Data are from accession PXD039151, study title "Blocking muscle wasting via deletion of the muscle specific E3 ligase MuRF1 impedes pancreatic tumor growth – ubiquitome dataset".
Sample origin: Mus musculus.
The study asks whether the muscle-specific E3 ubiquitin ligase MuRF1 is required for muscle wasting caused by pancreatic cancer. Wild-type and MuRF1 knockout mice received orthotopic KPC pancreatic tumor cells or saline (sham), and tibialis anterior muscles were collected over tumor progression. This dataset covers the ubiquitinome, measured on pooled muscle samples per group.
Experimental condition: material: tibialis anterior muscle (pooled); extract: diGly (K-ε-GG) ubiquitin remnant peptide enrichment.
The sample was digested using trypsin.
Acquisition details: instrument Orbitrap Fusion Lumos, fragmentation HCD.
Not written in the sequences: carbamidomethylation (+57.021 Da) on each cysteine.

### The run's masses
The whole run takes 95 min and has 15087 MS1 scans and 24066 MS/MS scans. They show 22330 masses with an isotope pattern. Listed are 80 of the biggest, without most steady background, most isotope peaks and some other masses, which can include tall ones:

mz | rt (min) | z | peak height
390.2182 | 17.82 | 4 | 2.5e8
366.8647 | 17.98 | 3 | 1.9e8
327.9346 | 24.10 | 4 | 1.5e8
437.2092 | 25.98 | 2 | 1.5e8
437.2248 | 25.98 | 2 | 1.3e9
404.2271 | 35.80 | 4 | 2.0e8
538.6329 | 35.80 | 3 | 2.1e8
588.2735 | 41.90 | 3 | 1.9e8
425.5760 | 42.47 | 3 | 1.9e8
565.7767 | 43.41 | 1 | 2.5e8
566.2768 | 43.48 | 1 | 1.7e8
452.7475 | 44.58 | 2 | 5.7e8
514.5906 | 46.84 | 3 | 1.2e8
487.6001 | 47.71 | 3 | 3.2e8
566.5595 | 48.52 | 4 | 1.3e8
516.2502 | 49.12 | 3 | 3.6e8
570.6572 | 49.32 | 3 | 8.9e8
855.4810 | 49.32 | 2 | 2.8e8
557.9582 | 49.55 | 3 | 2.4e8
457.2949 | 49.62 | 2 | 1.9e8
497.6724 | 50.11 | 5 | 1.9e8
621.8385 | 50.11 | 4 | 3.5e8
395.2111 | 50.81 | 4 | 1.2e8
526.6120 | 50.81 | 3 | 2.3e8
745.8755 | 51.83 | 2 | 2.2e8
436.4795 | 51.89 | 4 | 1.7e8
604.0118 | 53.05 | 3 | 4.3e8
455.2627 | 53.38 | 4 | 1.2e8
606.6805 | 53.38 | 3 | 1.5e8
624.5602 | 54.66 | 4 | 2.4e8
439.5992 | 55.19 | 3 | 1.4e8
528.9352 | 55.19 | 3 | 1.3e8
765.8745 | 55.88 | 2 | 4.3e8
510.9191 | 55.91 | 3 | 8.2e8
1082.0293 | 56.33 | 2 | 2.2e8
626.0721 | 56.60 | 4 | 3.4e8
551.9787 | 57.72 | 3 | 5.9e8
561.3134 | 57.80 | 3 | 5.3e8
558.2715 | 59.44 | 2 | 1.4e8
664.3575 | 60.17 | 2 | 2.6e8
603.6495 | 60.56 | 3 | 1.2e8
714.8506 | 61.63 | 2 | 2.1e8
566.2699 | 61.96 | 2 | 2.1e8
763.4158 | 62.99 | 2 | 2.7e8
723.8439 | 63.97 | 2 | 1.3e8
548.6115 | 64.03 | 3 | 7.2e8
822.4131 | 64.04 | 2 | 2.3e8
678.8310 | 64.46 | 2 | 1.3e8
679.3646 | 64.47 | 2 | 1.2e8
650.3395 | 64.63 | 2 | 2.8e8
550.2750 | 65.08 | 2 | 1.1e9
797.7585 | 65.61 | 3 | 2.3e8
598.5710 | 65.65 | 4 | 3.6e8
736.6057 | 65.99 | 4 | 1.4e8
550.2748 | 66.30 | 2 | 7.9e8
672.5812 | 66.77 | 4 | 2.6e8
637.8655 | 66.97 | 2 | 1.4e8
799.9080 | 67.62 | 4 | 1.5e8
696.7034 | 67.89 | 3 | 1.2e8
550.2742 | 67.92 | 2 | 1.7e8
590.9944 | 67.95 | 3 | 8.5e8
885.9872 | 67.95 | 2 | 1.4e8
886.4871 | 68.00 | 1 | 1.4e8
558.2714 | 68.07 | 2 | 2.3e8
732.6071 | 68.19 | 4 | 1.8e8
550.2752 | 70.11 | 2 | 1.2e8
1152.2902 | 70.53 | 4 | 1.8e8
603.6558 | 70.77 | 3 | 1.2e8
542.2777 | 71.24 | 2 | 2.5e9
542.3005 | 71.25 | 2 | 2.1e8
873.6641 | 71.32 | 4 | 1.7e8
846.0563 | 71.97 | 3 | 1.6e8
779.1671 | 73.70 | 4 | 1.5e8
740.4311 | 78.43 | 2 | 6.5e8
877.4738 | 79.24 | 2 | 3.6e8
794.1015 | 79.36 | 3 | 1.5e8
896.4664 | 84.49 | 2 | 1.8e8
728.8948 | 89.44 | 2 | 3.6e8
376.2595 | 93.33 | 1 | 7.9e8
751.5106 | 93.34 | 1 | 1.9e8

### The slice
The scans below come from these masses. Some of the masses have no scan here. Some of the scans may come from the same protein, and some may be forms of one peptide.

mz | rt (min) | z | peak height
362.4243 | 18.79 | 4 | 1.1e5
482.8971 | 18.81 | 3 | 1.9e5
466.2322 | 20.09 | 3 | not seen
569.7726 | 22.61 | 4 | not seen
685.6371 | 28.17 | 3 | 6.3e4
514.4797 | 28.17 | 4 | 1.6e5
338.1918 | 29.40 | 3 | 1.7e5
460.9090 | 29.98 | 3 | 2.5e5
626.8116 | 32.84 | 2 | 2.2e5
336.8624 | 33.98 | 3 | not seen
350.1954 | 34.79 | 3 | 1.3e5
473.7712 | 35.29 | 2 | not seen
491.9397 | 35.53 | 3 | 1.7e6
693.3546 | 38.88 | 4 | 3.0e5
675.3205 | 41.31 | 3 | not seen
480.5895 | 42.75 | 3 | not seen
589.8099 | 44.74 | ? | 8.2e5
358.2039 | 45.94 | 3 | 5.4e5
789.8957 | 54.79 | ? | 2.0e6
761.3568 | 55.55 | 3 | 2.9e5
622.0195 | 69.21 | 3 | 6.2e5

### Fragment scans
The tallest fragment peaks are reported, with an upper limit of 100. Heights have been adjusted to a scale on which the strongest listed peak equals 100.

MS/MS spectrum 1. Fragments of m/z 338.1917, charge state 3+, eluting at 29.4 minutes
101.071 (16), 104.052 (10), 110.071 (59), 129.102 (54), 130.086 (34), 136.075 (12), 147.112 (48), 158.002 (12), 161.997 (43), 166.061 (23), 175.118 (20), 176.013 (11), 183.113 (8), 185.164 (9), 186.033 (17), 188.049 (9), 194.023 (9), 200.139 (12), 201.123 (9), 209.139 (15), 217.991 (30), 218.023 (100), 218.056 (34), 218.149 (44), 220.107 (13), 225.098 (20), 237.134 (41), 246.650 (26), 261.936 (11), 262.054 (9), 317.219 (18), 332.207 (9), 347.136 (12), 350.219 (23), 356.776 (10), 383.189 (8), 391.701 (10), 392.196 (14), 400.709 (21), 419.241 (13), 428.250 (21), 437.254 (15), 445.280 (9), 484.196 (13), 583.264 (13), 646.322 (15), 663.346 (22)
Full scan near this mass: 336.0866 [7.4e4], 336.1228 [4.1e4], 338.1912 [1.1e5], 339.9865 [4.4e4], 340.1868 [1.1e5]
Labelled peaks:
101.071  Q immonium
104.052  M immonium
110.071  H immonium
129.102  y1-18
130.086  y1-17
147.112  y1
185.164  a2
200.139  y2-18
201.123  y2-17
209.139  VH-28 internal
218.149  y2
225.098  HS internal
237.134  VH internal
317.219  y3
332.207  b3-18
347.136  SMQ internal
350.219  b3
391.701  y7-18(2+)
392.196  y7-17(2+)
400.709  y7(2+)
419.241  b4-18
428.250  y4-17
437.254  b4
445.280  y4
484.196  HSMQ internal
646.322  y6-17
663.346  y6
Peptide matches:
  LVHSMQVAK, probability 99%

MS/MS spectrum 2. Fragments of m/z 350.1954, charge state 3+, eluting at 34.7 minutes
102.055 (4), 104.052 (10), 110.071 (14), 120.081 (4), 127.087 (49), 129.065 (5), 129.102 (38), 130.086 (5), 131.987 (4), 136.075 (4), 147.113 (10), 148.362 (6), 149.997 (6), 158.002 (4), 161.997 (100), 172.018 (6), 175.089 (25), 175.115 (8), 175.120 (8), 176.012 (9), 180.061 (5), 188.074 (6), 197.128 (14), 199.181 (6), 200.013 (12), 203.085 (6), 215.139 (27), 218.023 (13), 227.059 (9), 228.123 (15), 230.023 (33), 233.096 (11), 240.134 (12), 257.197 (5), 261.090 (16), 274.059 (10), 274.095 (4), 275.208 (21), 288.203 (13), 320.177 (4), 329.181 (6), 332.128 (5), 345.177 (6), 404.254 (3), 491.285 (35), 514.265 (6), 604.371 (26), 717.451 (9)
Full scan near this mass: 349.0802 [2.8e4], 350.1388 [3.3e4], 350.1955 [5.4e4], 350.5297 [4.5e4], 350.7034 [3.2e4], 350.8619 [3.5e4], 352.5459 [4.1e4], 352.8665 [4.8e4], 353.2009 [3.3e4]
Labelled peaks:
102.055  E immonium
104.052  M immonium
129.102  y1-18
130.086  y1-17
147.113  y1
175.089  a2
203.085  b2
257.197  y2-18
275.208  y2
332.128  b3
345.177  SEK internal
404.254  y3
491.285  y4
604.371  y5
717.451  y6
Peptide matches:
  AMEIISEKK, probability 99%

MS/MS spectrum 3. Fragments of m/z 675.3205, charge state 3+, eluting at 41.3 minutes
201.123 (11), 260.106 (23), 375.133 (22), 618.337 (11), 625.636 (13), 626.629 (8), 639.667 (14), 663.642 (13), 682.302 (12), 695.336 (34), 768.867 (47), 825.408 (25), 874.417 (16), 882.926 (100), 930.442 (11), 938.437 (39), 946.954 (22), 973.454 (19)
Labelled peaks:
260.106  b2
375.133  b3
682.302  y5
695.336  y11(2+)
768.867  y12(2+)
825.408  y13(2+)
874.417  y14-17(2+)
882.926  y14(2+)
938.437  y15-17(2+)
946.954  y15(2+)
973.454  y7
Peptide matches:
  MQDLFSSNKYKENYEK, probability 90%

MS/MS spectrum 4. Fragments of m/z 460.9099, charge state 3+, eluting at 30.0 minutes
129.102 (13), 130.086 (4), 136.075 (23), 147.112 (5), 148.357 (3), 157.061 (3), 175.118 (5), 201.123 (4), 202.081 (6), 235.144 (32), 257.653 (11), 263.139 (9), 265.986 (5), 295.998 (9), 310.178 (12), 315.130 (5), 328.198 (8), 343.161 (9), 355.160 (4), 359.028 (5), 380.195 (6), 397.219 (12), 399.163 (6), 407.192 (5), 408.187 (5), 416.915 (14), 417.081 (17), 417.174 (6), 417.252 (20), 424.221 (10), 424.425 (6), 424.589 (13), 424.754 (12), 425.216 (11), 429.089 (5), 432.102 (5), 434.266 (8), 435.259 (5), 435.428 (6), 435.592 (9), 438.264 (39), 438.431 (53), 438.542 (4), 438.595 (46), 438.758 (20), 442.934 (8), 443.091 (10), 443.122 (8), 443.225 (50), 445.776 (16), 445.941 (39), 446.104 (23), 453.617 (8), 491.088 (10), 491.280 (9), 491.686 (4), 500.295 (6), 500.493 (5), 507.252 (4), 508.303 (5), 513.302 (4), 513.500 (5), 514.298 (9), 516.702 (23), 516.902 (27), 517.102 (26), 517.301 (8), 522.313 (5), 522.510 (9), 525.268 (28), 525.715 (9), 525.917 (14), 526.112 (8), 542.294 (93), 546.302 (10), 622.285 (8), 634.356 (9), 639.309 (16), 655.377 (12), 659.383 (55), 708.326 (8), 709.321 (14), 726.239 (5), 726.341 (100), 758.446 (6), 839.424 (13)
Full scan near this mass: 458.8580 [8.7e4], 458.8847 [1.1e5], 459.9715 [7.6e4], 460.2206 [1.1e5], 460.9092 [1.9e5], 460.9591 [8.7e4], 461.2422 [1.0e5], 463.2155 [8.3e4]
Labelled peaks:
129.102  y1-18
130.086  y1-17
136.075  Y immonium
147.112  y1
263.139  y4(2+)
310.178  y2
315.130  AQD internal
328.198  b3
343.161  QDV internal
355.160  y6-17(2+)
407.192  y3-17
417.174  SNTN internal
424.221  y3
425.216  b4-18
443.225  b4
507.252  y4-18
514.298  a5
525.268  y4
542.294  b5
622.285  y5-17
639.309  y5
655.377  b6
708.326  y6-18
709.321  y6-17
726.341  y6
839.424  y7
Peptide matches:
  KAQDVISNTNYK, probability 99%

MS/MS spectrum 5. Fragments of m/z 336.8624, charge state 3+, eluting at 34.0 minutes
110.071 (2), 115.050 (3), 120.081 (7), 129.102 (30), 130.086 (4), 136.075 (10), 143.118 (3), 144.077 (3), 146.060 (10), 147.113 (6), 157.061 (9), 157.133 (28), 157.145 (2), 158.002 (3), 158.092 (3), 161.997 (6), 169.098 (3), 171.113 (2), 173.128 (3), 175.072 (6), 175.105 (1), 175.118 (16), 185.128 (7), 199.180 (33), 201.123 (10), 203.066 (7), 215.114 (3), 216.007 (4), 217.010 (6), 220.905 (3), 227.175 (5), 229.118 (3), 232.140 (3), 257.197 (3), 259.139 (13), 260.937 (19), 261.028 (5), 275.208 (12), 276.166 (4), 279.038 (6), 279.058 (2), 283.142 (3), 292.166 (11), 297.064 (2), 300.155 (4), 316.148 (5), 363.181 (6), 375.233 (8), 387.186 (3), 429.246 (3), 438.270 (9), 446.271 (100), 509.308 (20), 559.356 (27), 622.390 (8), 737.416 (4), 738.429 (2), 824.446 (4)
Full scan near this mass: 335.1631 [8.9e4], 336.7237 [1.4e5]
Labelled peaks:
129.102  y1-18
130.086  y1-17
136.075  Y immonium
147.113  y1
157.133  a2
185.128  b2
257.197  y2-18
275.208  y2
300.155  DIA internal
316.148  LSD internal
387.186  b4
438.270  y3
509.308  y4
622.390  y5
737.416  y6
824.446  y7
Peptide matches:
  ALSDIAYKK, probability 99%

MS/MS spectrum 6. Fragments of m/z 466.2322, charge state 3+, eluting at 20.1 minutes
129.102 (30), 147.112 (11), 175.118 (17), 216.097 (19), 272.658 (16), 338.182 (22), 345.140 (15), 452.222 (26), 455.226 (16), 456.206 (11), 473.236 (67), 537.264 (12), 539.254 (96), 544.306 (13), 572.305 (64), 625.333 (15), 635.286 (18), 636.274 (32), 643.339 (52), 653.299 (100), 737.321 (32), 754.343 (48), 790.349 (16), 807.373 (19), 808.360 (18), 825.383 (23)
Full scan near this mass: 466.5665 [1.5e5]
Labelled peaks:
175.118  y1
216.097  SQ internal
338.182  y2
345.140  SQE internal
452.222  y3
455.226  b4-18
456.206  b4-17
473.236  b4
539.254  y4
544.306  a5
572.305  b5
625.333  b6-18
635.286  y5-18
636.274  y5-17
643.339  b6
653.299  y5
737.321  y6-17
754.343  y6
807.373  y7-18
808.360  y7-17
825.383  y7
Peptide matches:
  KSQEVATNSNYR, probability 99%

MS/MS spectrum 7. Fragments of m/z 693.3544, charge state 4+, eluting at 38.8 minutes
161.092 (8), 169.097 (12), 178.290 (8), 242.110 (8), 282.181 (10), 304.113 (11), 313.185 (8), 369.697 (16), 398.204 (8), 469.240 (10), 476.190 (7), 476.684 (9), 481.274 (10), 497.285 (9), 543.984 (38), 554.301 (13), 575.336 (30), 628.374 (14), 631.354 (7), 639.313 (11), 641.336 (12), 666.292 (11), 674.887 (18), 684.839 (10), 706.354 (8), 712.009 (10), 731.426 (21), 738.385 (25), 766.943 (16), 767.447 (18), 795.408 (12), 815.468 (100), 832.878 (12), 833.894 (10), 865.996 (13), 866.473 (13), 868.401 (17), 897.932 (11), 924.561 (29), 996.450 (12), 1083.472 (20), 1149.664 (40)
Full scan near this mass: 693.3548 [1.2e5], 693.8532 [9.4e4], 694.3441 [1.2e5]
Labelled peaks:
161.092  a2
169.097  PA internal
282.181  PAL internal
304.113  b3
313.185  LAQ internal
481.274  PALAQ internal
543.984  y15(3+)
575.336  y10(2+)
628.374  y5
674.887  y12(2+)
731.426  y13(2+)
766.943  y14(2+)
767.447  y14(2+) isotope
815.468  y15(2+)
865.996  y16(2+)
924.561  y8
1149.664  y10
Peptide matches:
  TSDYGQSETATPALAQPQPAKPVERK, probability 90%

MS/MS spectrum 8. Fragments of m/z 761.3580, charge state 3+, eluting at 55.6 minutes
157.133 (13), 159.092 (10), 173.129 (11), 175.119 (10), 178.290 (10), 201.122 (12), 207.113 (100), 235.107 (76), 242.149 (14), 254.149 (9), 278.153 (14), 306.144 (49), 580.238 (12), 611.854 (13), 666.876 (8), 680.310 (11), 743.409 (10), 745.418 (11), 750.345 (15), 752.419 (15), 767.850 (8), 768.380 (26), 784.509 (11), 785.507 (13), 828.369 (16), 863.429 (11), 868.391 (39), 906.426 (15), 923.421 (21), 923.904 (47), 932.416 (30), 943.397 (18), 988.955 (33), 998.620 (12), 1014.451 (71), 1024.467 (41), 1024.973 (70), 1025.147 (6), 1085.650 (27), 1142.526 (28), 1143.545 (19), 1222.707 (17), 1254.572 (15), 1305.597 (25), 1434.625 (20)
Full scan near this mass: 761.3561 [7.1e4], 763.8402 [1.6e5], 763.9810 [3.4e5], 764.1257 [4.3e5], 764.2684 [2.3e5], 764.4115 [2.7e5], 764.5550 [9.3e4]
Labelled peaks:
159.092  W immonium
207.113  a2
235.107  b2
242.149  LQ internal
278.153  y2
306.144  b3
828.369  y6
868.391  y14(2+)
923.421  y15-18(2+)
923.904  y15-17(2+)
932.416  y15(2+)
943.397  y7
988.955  y16(2+)
1024.467  y17(2+)
1024.973  y17(2+) isotope
1142.526  y9
1305.597  y10
1434.625  y11
Peptide matches:
  AYALQSDVEYKADYNSWMK, probability 90%

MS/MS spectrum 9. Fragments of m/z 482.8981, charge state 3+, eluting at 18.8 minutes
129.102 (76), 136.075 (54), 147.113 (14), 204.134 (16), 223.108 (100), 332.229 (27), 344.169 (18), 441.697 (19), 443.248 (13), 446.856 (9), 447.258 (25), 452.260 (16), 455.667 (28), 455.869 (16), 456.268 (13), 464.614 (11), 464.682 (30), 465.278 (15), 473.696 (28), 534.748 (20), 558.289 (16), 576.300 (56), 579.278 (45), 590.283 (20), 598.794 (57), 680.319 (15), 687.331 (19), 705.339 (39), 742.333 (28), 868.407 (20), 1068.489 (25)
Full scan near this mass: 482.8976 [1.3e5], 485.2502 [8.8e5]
Labelled peaks:
129.102  y1-18
136.075  Y immonium
147.113  y1
204.134  y2
223.108  a2
332.229  y3
344.169  y6-18(2+)
447.258  y4
534.748  y9(2+)
558.289  y5-18
576.300  y5
579.278  b5
590.283  y10-17(2+)
598.794  y10(2+)
680.319  y11(2+)
687.331  y6-18
705.339  y6
742.333  b6
868.407  y7
1068.489  y9
Peptide matches:
  SYKAEYEEDKGK, probability 99%

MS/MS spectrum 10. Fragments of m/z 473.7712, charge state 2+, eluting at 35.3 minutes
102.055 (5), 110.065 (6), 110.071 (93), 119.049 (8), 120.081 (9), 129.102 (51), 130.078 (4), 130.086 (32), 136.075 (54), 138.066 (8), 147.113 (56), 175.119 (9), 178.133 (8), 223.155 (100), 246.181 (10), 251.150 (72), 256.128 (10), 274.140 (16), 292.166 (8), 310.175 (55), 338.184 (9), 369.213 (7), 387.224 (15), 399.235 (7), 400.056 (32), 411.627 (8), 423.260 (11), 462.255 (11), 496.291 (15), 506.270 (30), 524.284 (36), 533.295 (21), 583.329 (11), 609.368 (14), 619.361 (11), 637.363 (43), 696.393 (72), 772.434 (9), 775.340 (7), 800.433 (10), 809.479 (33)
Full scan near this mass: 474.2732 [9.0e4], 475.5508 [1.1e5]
Labelled peaks:
110.071  H immonium
129.102  y1-18
130.086  y1-17
136.075  Y immonium
147.113  y1
223.155  a2
251.150  b2
256.128  SSV-18 internal
274.140  SSV internal
292.166  y2-18
310.175  y2
338.184  b3
387.224  ISSV internal
423.260  y3
496.291  a5
506.270  b5-18
524.284  b5
609.368  y5
619.361  b6-18
637.363  b6
696.393  y6
772.434  a7
800.433  b7
809.479  y7
Peptide matches:
  HISSVLYK, probability 99%

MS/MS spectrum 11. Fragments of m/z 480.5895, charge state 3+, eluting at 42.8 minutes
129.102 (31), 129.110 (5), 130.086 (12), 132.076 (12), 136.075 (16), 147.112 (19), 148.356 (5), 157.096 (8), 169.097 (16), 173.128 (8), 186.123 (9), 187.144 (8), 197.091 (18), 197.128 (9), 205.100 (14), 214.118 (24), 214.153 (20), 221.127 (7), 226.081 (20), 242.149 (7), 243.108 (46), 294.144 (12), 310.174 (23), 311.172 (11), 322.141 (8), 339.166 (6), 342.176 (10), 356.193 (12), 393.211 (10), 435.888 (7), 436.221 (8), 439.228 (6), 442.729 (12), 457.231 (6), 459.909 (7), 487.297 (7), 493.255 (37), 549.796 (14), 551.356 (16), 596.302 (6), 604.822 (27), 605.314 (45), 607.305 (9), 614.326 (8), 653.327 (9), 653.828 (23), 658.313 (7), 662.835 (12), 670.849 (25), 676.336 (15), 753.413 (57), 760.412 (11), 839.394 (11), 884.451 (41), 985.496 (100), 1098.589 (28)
Labelled peaks:
129.102  y1-18
130.086  y1-17
136.075  Y immonium
147.112  y1
186.123  a2
197.091  b2-17
214.118  b2
214.153  QI-28 internal
242.149  QI internal
243.108  NQ internal
310.174  y2
342.176  b3
356.193  NQI internal
442.729  y7(2+)
493.255  y8(2+)
549.796  y9(2+)
551.356  y4
604.822  y10-18(2+)
605.314  y10-17(2+)
670.849  y11(2+)
753.413  y6
884.451  y7
985.496  y8
1098.589  y9
Peptide matches:
  VNQITMSDKLYK, probability 99%

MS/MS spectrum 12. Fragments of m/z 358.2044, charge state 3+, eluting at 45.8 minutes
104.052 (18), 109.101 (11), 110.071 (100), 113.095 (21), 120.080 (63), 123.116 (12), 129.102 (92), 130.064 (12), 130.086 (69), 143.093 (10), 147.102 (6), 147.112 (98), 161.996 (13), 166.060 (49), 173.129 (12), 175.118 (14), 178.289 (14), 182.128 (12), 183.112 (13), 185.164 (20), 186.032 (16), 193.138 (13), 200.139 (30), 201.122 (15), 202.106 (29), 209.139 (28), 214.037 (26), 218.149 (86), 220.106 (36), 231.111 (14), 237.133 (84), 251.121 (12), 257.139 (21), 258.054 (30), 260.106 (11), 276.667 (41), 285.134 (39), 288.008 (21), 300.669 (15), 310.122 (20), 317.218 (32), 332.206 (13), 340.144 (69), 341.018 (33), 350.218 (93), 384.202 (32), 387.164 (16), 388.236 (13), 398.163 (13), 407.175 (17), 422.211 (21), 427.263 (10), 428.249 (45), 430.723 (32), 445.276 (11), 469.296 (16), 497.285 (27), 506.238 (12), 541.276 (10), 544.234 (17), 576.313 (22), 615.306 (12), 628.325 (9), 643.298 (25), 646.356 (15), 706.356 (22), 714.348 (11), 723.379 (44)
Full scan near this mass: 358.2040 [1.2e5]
Labelled peaks:
104.052  M immonium
110.071  H immonium
120.080  F immonium
129.102  y1-18
130.086  y1-17
147.112  y1
185.164  a2
200.139  y2-18
201.122  y2-17
209.139  VH-28 internal
218.149  y2
237.133  VH internal
257.139  HF-28 internal
260.106  MQ internal
285.134  HF internal
317.218  y3
332.206  b3-18
350.218  b3
384.202  VHF internal
407.175  FMQ internal
422.211  y7-17(2+)
427.263  y4-18
428.249  y4-17
430.723  y7(2+)
445.276  y4
497.285  b4
506.238  FMQV internal
544.234  HFMQ internal
576.313  y5
628.325  b5
706.356  y6-17
723.379  y6
Peptide matches:
  LVHFMQVAK, probability 99%

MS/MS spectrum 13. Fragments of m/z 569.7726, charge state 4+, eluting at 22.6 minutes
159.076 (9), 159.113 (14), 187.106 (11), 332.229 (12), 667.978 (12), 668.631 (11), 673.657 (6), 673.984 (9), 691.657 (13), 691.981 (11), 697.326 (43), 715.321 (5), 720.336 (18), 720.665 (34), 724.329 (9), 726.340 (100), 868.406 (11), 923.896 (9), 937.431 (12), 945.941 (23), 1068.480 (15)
Compared with scan 9, the neutral mass is about 829.39 Da heavier. The peaks in common include scan 9's y3, y7 and y9.
Labelled peaks:
159.076  SA internal
159.113  a2
187.106  b2
332.229  y3
673.657  y17(3+)
691.657  b18(3+)
697.326  y18(3+)
715.321  y12-17(2+)
726.340  y19(3+)
868.406  y7
937.431  y16-17(2+)
945.941  y16(2+)
1068.480  y9
Peptide matches:
  VSAQNSDKSYKAEYEEDKGK, probability 90%

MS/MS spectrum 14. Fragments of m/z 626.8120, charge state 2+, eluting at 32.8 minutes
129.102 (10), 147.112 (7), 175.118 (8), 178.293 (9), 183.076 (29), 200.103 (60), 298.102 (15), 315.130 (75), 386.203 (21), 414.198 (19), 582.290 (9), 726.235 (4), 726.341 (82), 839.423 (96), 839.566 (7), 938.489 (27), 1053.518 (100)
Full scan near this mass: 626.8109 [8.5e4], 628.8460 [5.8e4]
Relative to scan 4, this peptide measures about 128.10 Da lighter. Recurring here: scan 4's y1, y6 and y7. Moved by the same mass: that scan's b3 to 200.103 (b2 here), b4 to 315.130 (b3 here), b5 to 414.198 (b4 here).
Labelled peaks:
129.102  y1-18
147.112  y1
183.076  b2-17
200.103  b2
298.102  b3-17
315.130  b3
386.203  a4
414.198  b4
582.290  y10-18(2+)
726.341  y6
839.423  y7
938.489  y8
1053.518  y9
Peptide matches:
  AQDVISNTNYK, probability 99%

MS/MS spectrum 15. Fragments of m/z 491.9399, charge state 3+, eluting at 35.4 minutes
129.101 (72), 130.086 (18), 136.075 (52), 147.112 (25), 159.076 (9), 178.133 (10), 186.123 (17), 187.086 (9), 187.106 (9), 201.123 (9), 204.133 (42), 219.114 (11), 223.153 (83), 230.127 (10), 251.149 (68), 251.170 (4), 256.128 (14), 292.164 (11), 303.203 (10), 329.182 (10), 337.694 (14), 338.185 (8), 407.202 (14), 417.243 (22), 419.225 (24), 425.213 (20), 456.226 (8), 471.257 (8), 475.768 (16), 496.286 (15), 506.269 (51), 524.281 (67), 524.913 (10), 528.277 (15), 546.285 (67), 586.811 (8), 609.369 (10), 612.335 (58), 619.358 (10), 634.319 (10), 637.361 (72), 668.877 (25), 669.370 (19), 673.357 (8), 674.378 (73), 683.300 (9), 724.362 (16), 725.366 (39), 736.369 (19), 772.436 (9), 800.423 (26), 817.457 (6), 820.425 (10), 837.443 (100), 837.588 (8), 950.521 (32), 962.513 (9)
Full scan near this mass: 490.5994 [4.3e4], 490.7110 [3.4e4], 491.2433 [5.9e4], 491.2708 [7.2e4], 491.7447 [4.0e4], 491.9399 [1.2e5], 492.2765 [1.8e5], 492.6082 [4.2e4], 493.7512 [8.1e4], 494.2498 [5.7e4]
Compared with scan 10, the neutral mass is about 527.27 Da heavier. The peaks in common include that scan's b2, b3, b5, b6, b7 and y1. Shifted by that mass: that scan's y2 to 837.443 (y7 here), y3 to 950.521 (y8 here).
Labelled peaks:
129.101  y1-18
130.086  y1-17
136.075  Y immonium
147.112  y1
186.123  y2-18
187.106  y2-17
201.123  IS internal
204.133  y2
223.153  a2
251.149  b2
292.164  YK internal
303.203  y3
329.182  y6-17(2+)
337.694  y6(2+)
338.185  b3
407.202  b4-18
417.243  y4
419.225  y7(2+)
425.213  b4
471.257  KENV internal
475.768  y8(2+)
496.286  a5
506.269  b5-18
524.281  b5
528.277  y5-18
546.285  y5
609.369  a6
612.335  y11(2+)
619.358  b6-18
637.361  b6
668.877  y12(2+)
674.378  y6
772.436  a7
800.423  b7
820.425  y7-17
837.443  y7
950.521  y8
Peptide matches:
  HISSVLYKENVGK, probability 99%

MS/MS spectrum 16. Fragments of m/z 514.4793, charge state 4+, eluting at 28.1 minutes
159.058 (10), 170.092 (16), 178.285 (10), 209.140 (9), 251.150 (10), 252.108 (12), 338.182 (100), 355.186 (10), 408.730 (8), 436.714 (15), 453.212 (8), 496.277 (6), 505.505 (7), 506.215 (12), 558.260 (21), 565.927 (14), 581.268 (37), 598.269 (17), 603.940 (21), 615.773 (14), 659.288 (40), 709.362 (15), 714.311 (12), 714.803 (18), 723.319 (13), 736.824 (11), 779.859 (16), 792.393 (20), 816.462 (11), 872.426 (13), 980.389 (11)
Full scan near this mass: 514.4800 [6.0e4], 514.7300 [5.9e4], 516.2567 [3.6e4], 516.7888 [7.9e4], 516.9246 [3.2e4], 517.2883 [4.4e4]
Labelled peaks:
251.150  HI internal
252.108  NH internal
338.182  y2
355.186  y5(2+)
436.714  y6(2+)
453.212  y3
558.260  y8(2+)
565.927  y13(3+)
581.268  y4
603.940  y14(3+)
615.773  y9(2+)
659.288  y10(2+)
709.362  y5
714.311  y11-18(2+)
714.803  y11-17(2+)
723.319  y11(2+)
779.859  y12(2+)
872.426  y6
Peptide matches:
  NMNHIQSDNEYKQDYR, probability 99%

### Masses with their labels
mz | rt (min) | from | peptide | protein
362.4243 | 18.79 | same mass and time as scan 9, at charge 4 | SYKAEYEEDKGK | Neb
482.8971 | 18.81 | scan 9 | SYKAEYEEDKGK | Neb
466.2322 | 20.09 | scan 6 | KSQEVATNSNYR | Neb
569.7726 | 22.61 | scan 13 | VSAQNSDKSYKAEYEEDKGK | Neb
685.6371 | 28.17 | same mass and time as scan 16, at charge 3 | NMNHIQSDNEYKQDYR | Neb
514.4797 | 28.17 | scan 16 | NMNHIQSDNEYKQDYR | Neb
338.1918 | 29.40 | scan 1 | LVHSMQVAK | Neb
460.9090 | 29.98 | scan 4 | KAQDVISNTNYK | Neb
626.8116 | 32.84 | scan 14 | AQDVISNTNYK | Neb
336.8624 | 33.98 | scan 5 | ALSDIAYKK | Neb
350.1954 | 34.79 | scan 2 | AMEIISEKK | Neb
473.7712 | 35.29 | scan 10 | HISSVLYK | a variant or close relative of Neb
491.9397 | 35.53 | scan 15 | HISSVLYKENVGK | a variant or close relative of Neb
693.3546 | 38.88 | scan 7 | TSDYGQSETATPALAQPQPAKPVERK | Neb
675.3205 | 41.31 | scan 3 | MQDLFSSNKYKENYEK | Neb
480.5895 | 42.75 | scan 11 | VNQITMSDKLYK | Neb
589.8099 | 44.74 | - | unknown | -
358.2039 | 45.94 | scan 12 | LVHFMQVAK | Neb
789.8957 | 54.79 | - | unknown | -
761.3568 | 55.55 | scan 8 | AYALQSDVEYKADYNSWMK | Neb
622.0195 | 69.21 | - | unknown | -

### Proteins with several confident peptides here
- Scans 1, 2, 3, 4, 5, 6, 7, 8, 9, 10, 11, 12, 13, 14, 15 and 16: 16 peptides of Nebulin (Neb, A0A571BF58) or of its close relatives.